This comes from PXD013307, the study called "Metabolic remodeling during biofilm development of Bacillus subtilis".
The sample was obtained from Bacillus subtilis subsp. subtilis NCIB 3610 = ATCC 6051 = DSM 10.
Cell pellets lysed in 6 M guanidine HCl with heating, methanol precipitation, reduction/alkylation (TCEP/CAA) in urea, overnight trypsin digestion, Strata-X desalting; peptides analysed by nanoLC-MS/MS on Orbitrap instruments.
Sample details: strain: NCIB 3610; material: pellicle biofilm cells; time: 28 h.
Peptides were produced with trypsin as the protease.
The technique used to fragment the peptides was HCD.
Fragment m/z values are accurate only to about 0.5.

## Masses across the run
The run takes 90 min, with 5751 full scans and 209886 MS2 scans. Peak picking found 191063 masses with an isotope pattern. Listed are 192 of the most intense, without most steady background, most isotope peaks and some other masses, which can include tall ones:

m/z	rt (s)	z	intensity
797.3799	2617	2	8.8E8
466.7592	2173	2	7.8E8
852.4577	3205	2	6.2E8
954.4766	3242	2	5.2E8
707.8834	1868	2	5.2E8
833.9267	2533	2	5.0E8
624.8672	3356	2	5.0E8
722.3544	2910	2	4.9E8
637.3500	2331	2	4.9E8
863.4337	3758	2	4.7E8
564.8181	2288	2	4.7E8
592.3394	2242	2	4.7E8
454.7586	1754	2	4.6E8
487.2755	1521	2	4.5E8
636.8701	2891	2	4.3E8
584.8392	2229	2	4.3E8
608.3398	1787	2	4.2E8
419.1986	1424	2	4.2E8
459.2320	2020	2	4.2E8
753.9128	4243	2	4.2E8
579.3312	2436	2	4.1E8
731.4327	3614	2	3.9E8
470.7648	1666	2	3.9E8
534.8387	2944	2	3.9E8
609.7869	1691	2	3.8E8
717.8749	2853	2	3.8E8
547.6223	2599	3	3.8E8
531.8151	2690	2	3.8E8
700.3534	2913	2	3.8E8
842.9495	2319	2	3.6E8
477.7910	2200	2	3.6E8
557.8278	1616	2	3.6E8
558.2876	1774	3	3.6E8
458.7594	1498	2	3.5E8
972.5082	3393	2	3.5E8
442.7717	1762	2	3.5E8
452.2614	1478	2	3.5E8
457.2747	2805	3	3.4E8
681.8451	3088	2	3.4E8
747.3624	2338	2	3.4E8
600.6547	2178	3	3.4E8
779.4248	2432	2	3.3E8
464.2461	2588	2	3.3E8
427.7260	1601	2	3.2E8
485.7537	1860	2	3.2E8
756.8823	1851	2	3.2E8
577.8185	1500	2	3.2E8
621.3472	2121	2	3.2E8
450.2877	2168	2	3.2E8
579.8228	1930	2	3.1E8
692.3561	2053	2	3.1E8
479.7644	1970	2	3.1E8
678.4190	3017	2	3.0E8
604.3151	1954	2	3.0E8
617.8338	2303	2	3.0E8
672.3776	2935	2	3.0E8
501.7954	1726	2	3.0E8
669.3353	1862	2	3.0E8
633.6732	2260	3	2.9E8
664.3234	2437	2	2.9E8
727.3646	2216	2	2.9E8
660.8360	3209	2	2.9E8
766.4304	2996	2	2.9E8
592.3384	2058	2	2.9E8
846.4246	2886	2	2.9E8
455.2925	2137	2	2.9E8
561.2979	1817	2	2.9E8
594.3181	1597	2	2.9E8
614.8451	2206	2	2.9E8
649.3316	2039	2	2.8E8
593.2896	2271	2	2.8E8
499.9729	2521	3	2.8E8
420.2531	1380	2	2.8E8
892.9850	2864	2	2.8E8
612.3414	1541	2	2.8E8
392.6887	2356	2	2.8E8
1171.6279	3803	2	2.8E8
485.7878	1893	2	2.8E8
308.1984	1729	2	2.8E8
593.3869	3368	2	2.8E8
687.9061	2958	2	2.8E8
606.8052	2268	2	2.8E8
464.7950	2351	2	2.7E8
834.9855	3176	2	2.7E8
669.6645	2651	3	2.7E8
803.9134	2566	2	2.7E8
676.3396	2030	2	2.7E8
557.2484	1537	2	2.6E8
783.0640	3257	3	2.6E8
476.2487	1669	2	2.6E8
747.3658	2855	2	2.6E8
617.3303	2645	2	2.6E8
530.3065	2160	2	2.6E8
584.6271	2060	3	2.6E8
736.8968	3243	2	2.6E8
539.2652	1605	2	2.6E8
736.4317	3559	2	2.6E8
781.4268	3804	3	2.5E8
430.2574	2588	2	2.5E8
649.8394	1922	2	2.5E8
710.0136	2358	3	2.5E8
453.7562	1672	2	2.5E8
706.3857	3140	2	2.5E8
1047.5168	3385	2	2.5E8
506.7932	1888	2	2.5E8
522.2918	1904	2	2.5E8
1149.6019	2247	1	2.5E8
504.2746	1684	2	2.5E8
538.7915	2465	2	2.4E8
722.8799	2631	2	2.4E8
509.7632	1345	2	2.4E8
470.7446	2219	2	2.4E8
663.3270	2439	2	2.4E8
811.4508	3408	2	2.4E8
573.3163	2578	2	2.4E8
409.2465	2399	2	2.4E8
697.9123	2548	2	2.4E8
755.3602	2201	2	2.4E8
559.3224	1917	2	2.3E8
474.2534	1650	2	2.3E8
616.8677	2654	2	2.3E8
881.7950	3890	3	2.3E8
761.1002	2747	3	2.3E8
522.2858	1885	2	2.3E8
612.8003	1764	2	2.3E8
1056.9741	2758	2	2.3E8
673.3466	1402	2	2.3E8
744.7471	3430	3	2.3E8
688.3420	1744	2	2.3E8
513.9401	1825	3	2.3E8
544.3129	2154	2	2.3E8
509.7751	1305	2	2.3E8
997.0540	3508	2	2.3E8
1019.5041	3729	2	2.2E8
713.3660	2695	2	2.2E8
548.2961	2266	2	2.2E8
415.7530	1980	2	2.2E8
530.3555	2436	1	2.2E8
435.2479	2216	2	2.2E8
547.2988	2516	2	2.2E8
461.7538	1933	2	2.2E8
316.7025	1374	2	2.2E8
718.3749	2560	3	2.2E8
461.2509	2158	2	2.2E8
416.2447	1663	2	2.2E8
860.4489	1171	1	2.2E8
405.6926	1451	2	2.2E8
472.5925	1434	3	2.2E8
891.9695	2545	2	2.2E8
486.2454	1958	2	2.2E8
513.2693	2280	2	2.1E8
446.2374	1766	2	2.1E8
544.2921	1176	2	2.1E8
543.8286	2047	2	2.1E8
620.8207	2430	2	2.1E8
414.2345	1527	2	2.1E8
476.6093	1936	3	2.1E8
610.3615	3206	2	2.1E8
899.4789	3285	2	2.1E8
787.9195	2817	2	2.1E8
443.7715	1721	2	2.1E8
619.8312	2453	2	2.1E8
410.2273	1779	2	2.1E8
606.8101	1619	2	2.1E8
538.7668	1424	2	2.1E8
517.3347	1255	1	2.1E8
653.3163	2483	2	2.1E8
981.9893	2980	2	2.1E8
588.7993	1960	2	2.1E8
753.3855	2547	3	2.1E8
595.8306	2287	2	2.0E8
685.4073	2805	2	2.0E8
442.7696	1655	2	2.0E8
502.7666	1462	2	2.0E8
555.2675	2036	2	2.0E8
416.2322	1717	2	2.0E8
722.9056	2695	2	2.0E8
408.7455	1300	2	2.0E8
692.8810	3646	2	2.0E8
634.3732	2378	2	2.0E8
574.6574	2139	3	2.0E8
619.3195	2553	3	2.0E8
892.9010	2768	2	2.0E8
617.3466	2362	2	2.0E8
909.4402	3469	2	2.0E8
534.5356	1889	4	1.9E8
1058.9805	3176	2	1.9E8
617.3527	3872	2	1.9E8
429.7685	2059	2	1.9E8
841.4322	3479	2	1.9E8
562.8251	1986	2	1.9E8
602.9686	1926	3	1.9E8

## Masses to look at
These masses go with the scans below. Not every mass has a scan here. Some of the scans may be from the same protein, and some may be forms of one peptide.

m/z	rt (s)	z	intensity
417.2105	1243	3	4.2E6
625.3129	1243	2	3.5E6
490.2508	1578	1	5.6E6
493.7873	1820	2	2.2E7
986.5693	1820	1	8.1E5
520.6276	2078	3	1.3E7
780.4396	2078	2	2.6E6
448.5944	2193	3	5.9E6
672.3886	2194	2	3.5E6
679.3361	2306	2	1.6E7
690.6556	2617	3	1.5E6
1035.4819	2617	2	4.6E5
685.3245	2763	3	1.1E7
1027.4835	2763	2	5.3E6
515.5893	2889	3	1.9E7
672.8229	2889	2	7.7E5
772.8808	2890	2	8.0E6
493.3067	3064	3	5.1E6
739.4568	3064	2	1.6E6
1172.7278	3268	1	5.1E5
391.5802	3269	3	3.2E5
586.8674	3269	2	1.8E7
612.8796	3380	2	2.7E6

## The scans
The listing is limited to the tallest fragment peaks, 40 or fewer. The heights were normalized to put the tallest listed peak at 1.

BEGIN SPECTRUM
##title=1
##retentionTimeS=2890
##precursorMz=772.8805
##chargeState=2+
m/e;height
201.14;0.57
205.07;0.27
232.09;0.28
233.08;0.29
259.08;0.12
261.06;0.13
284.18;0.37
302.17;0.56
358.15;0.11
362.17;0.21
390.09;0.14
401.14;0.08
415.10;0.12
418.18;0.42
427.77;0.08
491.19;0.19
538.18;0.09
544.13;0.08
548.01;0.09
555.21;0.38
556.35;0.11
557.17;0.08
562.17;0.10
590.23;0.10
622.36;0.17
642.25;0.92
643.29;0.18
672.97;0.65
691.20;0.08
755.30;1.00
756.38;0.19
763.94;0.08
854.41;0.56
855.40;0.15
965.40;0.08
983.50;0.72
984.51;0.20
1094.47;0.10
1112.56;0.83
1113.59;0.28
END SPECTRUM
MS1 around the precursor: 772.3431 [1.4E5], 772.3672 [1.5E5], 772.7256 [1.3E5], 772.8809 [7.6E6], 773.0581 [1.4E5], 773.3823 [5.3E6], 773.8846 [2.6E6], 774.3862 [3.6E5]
Best hit: TVTMEEVLSHWGR, 99%
From: ATP-dependent dethiobiotin synthetase BioD (bioD, P53558)
Identified fragments: 232.09 = y2, 418.18 = y3, 555.21 = y4, 642.25 = y5, 755.30 = y6, 854.41 = y7, 427.77 = y7++, 983.50 = y8, 1112.56 = y9, 622.36 = y10++, 672.97 = y11++, 201.14 = b2, 302.17 = b3, 562.17 = b5, 691.20 = b6, 401.14 = y3-NH3, 538.18 = y4-NH3, 965.40 = y8-H2O, 1094.47 = y9-H2O, 284.18 = b3-H2O, 415.10 = b4-H2O, 544.13 = b5-H2O, 763.94 = parent-H2O++, 556.35 = y4 iso1, 643.29 = y5 iso1, 756.38 = y6 iso1, 855.40 = y7 iso1, 984.51 = y8 iso1, 1113.59 = y9 iso1

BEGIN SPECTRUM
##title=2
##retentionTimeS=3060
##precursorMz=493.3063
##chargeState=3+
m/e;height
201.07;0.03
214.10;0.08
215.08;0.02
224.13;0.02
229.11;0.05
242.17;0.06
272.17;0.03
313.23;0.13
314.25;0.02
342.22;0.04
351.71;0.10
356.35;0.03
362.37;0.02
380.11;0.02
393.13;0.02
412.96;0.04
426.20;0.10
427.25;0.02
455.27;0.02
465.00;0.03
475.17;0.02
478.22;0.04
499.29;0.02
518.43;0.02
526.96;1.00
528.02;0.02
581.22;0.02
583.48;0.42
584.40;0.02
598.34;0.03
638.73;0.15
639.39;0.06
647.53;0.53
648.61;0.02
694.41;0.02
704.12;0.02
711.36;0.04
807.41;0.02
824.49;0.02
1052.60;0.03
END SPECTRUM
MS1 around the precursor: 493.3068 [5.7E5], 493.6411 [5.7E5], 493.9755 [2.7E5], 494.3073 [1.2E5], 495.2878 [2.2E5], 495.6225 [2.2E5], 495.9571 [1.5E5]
Best hit: ALQLPMIIVARPR, 99%
From: ATP-dependent dethiobiotin synthetase BioD (bioD, P53558)
Identified fragments: 272.17 = y2, 499.29 = y4, 598.34 = y5, 711.36 = y6, 356.35 = y6++, 824.49 = y7, 412.96 = y7++, 478.22 = y8++, 1052.60 = y9, 526.96 = y9++, 351.71 = y9+++, 583.48 = y10++, 647.53 = y11++, 704.12 = y12++, 313.23 = b3, 426.20 = b4, 638.73 = y11-NH3++ or y11-H2O++, 427.25 = b4 iso1

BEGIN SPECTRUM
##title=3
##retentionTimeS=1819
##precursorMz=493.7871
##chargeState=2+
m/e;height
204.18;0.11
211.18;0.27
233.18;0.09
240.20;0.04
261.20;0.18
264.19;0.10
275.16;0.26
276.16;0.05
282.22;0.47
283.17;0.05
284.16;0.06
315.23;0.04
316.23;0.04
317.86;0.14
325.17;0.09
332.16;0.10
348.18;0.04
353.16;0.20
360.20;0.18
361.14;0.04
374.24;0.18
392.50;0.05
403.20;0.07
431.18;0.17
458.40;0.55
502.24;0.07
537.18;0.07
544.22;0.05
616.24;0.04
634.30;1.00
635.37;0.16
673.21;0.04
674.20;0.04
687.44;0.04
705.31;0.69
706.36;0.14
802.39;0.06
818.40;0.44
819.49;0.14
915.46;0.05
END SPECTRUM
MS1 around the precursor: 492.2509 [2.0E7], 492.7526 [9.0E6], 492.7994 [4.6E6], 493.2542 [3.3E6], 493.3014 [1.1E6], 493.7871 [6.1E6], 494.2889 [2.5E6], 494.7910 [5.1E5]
Best hit: APLAPYVAGK, 99%
From: ATP-dependent dethiobiotin synthetase BioD (bioD, P53558)
Identified fragments: 204.18 = y2, 275.16 = y3, 374.24 = y4, 537.18 = y5, 634.30 = y6, 317.86 = y6++, 705.31 = y7, 818.40 = y8, 915.46 = y9, 458.40 = y9++, 282.22 = b3, 353.16 = b4, 616.24 = y6-H2O, 264.19 = b3-H2O, 325.17 = a4, 635.37 = y6 iso1, 706.36 = y7 iso1, 819.49 = y8 iso1

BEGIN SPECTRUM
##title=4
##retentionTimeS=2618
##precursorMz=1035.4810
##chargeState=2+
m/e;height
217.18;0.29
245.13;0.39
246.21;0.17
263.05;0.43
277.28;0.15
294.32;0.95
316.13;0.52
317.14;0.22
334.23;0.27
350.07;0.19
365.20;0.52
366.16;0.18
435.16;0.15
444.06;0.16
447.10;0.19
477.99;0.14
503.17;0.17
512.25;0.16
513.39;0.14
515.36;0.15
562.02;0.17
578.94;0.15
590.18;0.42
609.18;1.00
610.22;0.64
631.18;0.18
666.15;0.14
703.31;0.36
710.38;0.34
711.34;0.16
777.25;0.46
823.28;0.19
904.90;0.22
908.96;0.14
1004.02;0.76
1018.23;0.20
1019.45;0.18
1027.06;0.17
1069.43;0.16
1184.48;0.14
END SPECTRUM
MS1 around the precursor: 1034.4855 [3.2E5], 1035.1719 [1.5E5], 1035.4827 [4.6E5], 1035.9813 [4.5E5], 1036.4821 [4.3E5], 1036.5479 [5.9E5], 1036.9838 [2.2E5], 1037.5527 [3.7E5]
Best hit: DM[+15.9949]SQTSLSHEDITPFAFK, 50%; DM[+15.9949]SQTSISHEDITPFAFK, 50%
From: ATP-dependent dethiobiotin synthetase BioD (bioD, P53558)
Identified fragments (first sequence): 294.32 = y2, 365.20 = y3, 512.25 = y4, 609.18 = y5, 710.38 = y6, 703.31 = y12++, 904.90 = y16++, 263.05 = b2, 350.07 = b3, 666.15 = b6, 245.13 = b2-H2O, 562.02 = b5-NH3, 366.16 = y3 iso1, 711.34 = y6 iso1

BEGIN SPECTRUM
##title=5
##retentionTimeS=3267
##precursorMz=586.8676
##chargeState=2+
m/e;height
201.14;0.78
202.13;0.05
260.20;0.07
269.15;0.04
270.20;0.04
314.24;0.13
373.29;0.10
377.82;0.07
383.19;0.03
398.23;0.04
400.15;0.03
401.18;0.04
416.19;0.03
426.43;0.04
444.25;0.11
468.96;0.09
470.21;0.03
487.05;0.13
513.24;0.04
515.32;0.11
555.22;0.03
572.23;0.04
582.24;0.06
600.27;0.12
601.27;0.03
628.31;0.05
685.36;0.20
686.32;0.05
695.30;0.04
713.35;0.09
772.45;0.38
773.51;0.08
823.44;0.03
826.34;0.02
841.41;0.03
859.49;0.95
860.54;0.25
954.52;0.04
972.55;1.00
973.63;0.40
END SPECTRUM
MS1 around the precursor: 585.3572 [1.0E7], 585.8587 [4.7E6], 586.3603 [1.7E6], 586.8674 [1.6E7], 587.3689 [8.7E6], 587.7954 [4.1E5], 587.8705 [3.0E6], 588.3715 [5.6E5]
Best hit: TVISSGLAALLK, 99%
From: ATP-dependent dethiobiotin synthetase BioD (bioD, P53558)
Identified fragments: 260.20 = y2, 373.29 = y3, 444.25 = y4, 515.32 = y5, 628.31 = y6, 685.36 = y7, 772.45 = y8, 859.49 = y9, 972.55 = y10, 487.05 = y10++, 201.14 = b2, 314.24 = b3, 401.18 = b4, 841.41 = y9-H2O, 954.52 = y10-H2O, 383.19 = b4-H2O, 470.21 = b5-H2O, 686.32 = y7 iso1, 773.51 = y8 iso1, 860.54 = y9 iso1, 973.63 = y10 iso1

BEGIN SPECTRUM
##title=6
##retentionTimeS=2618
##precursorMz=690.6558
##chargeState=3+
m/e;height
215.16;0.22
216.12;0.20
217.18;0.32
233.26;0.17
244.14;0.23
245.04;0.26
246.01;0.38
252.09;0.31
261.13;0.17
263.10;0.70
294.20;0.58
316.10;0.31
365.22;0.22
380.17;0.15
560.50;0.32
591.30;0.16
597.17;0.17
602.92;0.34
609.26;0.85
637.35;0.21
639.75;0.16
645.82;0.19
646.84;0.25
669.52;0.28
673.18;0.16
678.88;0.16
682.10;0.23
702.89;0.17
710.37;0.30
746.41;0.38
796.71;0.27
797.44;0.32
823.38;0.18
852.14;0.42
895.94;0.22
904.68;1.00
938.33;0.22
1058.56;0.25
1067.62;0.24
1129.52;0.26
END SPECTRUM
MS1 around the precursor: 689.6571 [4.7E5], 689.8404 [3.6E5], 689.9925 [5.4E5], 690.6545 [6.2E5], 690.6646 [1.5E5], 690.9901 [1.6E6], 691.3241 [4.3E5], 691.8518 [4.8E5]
Best hit: DM[+15.9949]SQTSLSHEDITPFAFK, 50%; DM[+15.9949]SQTSISHEDITPFAFK, 50%
From: ATP-dependent dethiobiotin synthetase BioD (bioD, P53558)
Identified fragments (first sequence): 294.20 = y2, 365.22 = y3, 609.26 = y5, 710.37 = y6, 823.38 = y7, 1067.62 = y9, 602.92 = y10++, 702.89 = y12++, 746.41 = y13++, 796.71 = y14++, 904.68 = y16++, 263.10 = b2, 591.30 = y5-H2O, 637.35 = y11-H2O++, 245.04 = b2-H2O, 895.94 = y16-NH3++ or y16-H2O++

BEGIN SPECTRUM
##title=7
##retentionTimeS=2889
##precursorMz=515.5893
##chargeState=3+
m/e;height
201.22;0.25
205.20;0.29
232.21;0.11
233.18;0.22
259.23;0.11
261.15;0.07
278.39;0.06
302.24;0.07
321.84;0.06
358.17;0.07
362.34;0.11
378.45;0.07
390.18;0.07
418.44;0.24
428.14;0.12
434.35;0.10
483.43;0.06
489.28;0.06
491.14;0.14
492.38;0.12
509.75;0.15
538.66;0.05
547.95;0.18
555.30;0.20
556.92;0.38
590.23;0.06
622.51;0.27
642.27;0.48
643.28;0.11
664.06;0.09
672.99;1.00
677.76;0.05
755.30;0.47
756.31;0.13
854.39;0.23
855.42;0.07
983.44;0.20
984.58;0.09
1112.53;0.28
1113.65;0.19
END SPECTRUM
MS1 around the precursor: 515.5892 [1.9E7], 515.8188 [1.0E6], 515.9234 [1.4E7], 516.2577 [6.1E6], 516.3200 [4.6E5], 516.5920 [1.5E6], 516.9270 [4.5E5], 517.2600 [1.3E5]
Same neutral mass as scan 1, in a different charge state and at about the same time. Recurring here: that scan's y5, y6, y7, y7++, y8, y9, y10++ and y11++.
Best hit: TVTMEEVLSHWGR, 99%
From: ATP-dependent dethiobiotin synthetase BioD (bioD, P53558)
Identified fragments: 232.21 = y2, 418.44 = y3, 555.30 = y4, 278.39 = y4++, 642.27 = y5, 321.84 = y5++, 755.30 = y6, 378.45 = y6++, 854.39 = y7, 428.14 = y7++, 983.44 = y8, 1112.53 = y9, 556.92 = y9++, 622.51 = y10++, 672.99 = y11++, 201.22 = b2, 302.24 = b3, 483.43 = y8-H2O++, 547.95 = y9-H2O++, 509.75 = parent-H2O+++, 643.28 = y5 iso1, 756.31 = y6 iso1, 855.42 = y7 iso1, 984.58 = y8 iso1, 1113.65 = y9 iso1

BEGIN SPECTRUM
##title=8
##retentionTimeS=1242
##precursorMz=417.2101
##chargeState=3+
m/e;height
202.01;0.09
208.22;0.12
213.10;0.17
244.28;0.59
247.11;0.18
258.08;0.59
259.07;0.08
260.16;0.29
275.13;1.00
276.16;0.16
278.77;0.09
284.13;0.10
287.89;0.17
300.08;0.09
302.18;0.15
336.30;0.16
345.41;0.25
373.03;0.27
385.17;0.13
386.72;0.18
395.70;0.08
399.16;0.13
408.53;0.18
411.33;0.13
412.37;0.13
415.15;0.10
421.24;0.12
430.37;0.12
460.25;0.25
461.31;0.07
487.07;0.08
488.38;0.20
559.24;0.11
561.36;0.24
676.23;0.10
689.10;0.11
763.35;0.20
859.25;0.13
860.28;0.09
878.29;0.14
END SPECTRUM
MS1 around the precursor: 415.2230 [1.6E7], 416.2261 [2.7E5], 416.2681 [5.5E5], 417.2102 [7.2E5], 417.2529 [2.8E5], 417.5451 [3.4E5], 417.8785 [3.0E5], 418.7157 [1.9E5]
Best hit: HHPDSDTSLLK, 99%
From: ATP-dependent dethiobiotin synthetase BioD (bioD, P53558)
Identified fragments: 260.16 = y2, 460.25 = y4, 561.36 = y5, 676.23 = y6, 763.35 = y7, 878.29 = y8, 488.38 = y9++, 275.13 = b2, 487.07 = b4, 244.28 = b4++, 287.89 = b5++, 689.10 = b6, 345.41 = b6++, 395.70 = b7++, 278.77 = b5-H2O++, 336.30 = b6-H2O++, 386.72 = b7-H2O++, 859.25 = b8-H2O, 247.11 = a2, 411.33 = parent-H2O+++, 461.31 = y4 iso1, 860.28 = b8-H2O iso1

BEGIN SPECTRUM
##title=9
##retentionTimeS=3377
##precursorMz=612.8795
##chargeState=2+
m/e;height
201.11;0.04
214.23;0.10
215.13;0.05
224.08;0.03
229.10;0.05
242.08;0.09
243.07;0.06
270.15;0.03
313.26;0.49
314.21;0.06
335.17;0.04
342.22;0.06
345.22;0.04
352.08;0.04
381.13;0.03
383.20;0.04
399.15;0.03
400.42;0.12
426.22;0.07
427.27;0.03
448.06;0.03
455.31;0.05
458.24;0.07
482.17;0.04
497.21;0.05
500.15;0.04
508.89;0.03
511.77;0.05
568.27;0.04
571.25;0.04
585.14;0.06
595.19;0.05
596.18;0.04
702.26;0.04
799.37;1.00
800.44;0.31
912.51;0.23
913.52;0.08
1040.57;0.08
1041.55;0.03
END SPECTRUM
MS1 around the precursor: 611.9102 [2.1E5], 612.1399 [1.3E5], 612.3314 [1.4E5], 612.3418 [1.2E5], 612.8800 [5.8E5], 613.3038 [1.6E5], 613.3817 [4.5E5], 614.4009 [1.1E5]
Against scan 2, the neutral mass is about 253.15 Da lighter. Shared peaks include scan 2's b3 and b4. Moved by the same mass, divided by the ion's charge: scan 2's y5 to 345.22 (y3 here), y6 to 458.24 (y4 here), y7 to 571.25 (y5 here), y9 to 799.37 (y7 here), y9++ to 400.42 (y7++ here).
Best hit: ALQLPMIIVAR, 99%
From: ATP-dependent dethiobiotin synthetase BioD (bioD, P53558)
Identified fragments: 345.22 = y3, 458.24 = y4, 571.25 = y5, 799.37 = y7, 400.42 = y7++, 912.51 = y8, 1040.57 = y9, 313.26 = b3, 426.22 = b4, 229.10 = y2-NH3, 800.44 = y7 iso1, 913.52 = y8 iso1, 1041.55 = y9 iso1

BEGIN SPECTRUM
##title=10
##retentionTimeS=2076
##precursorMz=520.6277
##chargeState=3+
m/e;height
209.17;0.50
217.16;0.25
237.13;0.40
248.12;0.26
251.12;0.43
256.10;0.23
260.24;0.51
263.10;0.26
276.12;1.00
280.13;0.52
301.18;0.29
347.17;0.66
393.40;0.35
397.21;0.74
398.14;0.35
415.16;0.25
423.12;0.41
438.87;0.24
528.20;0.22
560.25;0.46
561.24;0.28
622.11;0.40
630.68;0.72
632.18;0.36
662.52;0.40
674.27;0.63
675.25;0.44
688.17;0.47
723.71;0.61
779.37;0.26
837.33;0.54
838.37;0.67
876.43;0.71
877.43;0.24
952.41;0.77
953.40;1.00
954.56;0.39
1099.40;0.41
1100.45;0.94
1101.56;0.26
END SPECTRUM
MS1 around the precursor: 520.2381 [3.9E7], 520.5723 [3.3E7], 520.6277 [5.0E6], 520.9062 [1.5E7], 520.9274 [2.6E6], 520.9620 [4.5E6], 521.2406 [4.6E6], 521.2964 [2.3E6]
Best hit: HVGVYKPFLSGISR, 90%
From: ATP-dependent dethiobiotin synthetase BioD (bioD, P53558)
Identified fragments: 260.24 = y5++, 632.18 = y6, 779.37 = y7, 876.43 = y8, 438.87 = y8++, 423.12 = y11+++, 662.52 = y12++, 237.13 = b2, 393.40 = b4, 415.16 = y4-NH3, 209.17 = a2, 528.20 = a5, 877.43 = y8 iso1

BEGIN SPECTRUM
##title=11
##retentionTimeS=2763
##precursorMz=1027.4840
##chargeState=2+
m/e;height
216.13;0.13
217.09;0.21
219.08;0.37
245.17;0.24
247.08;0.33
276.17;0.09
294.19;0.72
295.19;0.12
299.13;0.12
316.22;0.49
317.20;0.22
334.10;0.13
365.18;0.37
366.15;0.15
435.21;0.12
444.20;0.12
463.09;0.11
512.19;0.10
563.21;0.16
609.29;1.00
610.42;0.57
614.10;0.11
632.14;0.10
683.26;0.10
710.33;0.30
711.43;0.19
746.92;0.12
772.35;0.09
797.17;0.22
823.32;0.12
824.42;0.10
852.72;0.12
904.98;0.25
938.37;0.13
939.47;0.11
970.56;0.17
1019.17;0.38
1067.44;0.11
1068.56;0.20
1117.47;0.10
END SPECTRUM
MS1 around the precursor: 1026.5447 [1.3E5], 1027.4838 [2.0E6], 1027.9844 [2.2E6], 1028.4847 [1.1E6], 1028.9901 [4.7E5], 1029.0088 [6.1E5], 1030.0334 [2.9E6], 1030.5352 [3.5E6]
Best hit: DMSQTSLSHEDITPFAFK, 50%; DMSQTSISHEDITPFAFK, 50%
From: ATP-dependent dethiobiotin synthetase BioD (bioD, P53558)
Identified fragments (first sequence): 294.19 = y2, 365.18 = y3, 512.19 = y4, 609.29 = y5, 710.33 = y6, 823.32 = y7, 938.37 = y8, 1067.44 = y9, 797.17 = y14++, 247.08 = b2, 334.10 = b3, 563.21 = b5, 276.17 = y2-H2O, 444.20 = b4-H2O, 632.14 = b6-H2O, 219.08 = a2

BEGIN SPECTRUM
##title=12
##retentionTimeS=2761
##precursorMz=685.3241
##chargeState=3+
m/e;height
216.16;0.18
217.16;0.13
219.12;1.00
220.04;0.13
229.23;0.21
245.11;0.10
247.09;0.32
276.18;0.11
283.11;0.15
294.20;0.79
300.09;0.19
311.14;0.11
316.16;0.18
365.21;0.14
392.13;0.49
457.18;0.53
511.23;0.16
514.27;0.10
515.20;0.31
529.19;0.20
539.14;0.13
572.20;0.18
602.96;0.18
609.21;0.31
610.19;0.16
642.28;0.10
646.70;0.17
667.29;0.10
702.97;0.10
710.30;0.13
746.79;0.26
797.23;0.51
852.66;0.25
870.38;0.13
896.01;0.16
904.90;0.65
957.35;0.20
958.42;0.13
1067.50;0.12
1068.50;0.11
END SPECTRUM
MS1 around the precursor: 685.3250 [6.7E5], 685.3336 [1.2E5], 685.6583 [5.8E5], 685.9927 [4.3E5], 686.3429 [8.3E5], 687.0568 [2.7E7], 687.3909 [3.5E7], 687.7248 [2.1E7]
Best hit: DMSQTSLSHEDITPFAFK, 50%; DMSQTSISHEDITPFAFK, 50%
From: ATP-dependent dethiobiotin synthetase BioD (bioD, P53558)
Identified fragments (first sequence): 294.20 = y2, 365.21 = y3, 609.21 = y5, 710.30 = y6, 1067.50 = y9, 602.96 = y10++, 646.70 = y11++, 702.97 = y12++, 746.79 = y13++, 797.23 = y14++, 904.90 = y16++, 247.09 = b2, 276.18 = y2-H2O, 316.16 = b3-H2O, 219.12 = a2, 610.19 = y5 iso1

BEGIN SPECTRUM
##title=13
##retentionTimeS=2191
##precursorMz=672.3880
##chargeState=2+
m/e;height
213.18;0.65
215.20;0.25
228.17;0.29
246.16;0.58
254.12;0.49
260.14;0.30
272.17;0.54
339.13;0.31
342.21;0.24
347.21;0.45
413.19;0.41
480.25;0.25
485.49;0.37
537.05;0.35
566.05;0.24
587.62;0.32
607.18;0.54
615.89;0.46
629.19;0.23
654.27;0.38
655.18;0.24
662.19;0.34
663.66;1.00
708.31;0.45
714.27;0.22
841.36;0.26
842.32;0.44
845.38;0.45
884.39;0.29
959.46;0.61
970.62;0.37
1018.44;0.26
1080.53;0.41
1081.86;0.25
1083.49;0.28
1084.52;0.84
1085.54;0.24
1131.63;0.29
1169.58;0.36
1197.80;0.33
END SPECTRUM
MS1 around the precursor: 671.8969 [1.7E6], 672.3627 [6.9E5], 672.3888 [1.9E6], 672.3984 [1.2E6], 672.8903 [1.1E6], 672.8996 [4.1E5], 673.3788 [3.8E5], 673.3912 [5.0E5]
Best hit: LGTINHTFLTVK, 99%
From: ATP-dependent dethiobiotin synthetase BioD (bioD, P53558)
Identified fragments: 246.16 = y2, 347.21 = y3, 607.18 = y5, 708.31 = y6, 845.38 = y7, 959.46 = y8, 480.25 = y8++, 537.05 = y9++, 587.62 = y10++, 615.89 = y11++, 272.17 = b3, 884.39 = b8, 1197.80 = b11, 228.17 = y2-H2O, 254.12 = b3-H2O, 1080.53 = b10-H2O, 663.66 = parent-H2O++

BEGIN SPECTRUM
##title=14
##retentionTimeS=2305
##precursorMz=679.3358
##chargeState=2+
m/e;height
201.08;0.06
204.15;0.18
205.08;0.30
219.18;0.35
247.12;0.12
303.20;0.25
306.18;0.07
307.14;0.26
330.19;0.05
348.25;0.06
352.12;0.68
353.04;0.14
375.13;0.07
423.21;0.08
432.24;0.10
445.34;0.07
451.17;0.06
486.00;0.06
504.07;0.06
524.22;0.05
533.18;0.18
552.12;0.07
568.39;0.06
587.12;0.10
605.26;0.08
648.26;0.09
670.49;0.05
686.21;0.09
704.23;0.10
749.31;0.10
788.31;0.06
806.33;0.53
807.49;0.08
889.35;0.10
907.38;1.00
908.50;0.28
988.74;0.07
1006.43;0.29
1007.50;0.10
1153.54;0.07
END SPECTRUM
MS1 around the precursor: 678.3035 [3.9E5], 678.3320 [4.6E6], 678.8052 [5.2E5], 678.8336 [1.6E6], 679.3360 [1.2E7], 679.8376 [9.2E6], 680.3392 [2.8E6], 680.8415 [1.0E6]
Best hit: GFFVTGTDTEVGK, 99%
From: ATP-dependent dethiobiotin synthetase BioD (bioD, P53558)
Identified fragments: 204.15 = y2, 303.20 = y3, 432.24 = y4, 533.18 = y5, 648.26 = y6, 749.31 = y7, 375.13 = y7++, 806.33 = y8, 907.38 = y9, 1006.43 = y10, 1153.54 = y11, 205.08 = b2, 352.12 = b3, 451.17 = b4, 552.12 = b5, 788.31 = y8-H2O, 889.35 = y9-H2O, 445.34 = y9-H2O++, 568.39 = y11-H2O++, 423.21 = a4, 524.22 = a5, 670.49 = parent-H2O++, 353.04 = b3 iso1, 807.49 = y8 iso1, 908.50 = y9 iso1, 1007.50 = y10 iso1

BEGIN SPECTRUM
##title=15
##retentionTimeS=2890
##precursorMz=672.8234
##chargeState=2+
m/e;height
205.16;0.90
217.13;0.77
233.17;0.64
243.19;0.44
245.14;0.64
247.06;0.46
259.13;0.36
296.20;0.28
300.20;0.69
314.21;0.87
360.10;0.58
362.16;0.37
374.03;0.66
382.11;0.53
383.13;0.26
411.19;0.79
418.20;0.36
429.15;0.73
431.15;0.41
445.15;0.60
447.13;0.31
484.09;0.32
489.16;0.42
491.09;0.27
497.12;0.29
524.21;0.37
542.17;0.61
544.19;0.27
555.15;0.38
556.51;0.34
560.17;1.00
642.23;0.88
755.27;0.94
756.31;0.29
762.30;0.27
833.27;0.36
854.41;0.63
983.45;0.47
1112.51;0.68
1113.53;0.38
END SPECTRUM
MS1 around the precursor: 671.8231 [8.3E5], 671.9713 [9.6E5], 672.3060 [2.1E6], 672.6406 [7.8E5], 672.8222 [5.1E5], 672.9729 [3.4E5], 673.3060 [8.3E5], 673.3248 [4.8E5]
Compared with scan 7, this peptide measures about 200.11 Da lighter. Recurring here: that scan's y3, y4, y5, y6, y7, y8 and y9.
Best hit: TMEEVLSHWGR, 99%
From: ATP-dependent dethiobiotin synthetase BioD (bioD, P53558)
Identified fragments: 418.20 = y3, 555.15 = y4, 642.23 = y5, 755.27 = y6, 854.41 = y7, 983.45 = y8, 1112.51 = y9, 233.17 = b2, 362.16 = b3, 491.09 = b4, 205.16 = a2, 762.30 = a7, 756.31 = y6 iso1

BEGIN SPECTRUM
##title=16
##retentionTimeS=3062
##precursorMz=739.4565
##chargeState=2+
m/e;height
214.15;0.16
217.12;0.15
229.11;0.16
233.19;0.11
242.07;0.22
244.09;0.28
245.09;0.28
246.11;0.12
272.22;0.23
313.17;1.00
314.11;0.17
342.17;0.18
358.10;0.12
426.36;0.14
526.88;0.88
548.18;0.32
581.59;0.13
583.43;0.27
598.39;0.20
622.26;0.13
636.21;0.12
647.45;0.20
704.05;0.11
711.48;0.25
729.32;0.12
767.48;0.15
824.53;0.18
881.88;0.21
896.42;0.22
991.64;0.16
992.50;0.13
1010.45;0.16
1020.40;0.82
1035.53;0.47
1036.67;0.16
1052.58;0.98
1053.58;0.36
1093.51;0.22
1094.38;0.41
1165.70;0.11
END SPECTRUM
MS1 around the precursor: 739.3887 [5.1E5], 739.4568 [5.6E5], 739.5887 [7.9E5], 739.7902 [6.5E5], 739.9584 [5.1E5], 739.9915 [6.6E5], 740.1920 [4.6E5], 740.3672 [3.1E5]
Same neutral mass as scan 2, at another charge and at about the same time. Shared peaks include scan 2's y5, y6, y7, y9, y9++, y10++, y11++ and y12++.
Best hit: ALQLPMIIVARPR, 99%
From: ATP-dependent dethiobiotin synthetase BioD (bioD, P53558)
Identified fragments: 272.22 = y2, 598.39 = y5, 711.48 = y6, 824.53 = y7, 1052.58 = y9, 526.88 = y9++, 1165.70 = y10, 583.43 = y10++, 647.45 = y11++, 704.05 = y12++, 313.17 = b3, 426.36 = b4, 767.48 = b7, 1053.58 = y9 iso1

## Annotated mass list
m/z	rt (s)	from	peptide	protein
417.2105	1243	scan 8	HHPDSDTSLLK	bioD
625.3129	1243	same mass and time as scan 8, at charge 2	HHPDSDTSLLK	bioD
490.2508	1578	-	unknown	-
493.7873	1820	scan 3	APLAPYVAGK	bioD
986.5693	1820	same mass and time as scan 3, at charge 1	APLAPYVAGK	bioD
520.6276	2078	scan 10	HVGVYKPFLSGISR	bioD
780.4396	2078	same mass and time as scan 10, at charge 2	HVGVYKPFLSGISR	bioD
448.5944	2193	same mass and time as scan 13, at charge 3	LGTINHTFLTVK	bioD
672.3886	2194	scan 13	LGTINHTFLTVK	bioD
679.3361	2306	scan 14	GFFVTGTDTEVGK	bioD
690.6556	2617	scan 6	DM[+15.9949]SQTSLSHEDITPFAFK (I or L uncertain)	bioD
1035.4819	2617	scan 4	DM[+15.9949]SQTSLSHEDITPFAFK (I or L uncertain)	bioD
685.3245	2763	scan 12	DMSQTSLSHEDITPFAFK (I or L uncertain)	bioD
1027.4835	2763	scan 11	DMSQTSLSHEDITPFAFK (I or L uncertain)	bioD
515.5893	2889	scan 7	TVTMEEVLSHWGR	bioD
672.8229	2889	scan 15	TMEEVLSHWGR	bioD
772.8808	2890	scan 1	TVTMEEVLSHWGR	bioD
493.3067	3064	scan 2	ALQLPMIIVARPR	bioD
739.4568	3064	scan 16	ALQLPMIIVARPR	bioD
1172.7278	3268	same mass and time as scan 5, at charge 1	TVISSGLAALLK	bioD
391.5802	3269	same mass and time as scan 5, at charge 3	TVISSGLAALLK	bioD
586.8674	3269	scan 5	TVISSGLAALLK	bioD
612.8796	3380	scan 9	ALQLPMIIVAR	bioD

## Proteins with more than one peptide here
- Scans 1, 2, 3, 4, 5, 6, 7, 8, 9, 10, 11, 12, 13, 14, 15 and 16: 11 peptides of ATP-dependent dethiobiotin synthetase BioD (bioD, P53558). These scans cover residues 3-27, 32-84, 89-101 and 133-157 of its 231 residues.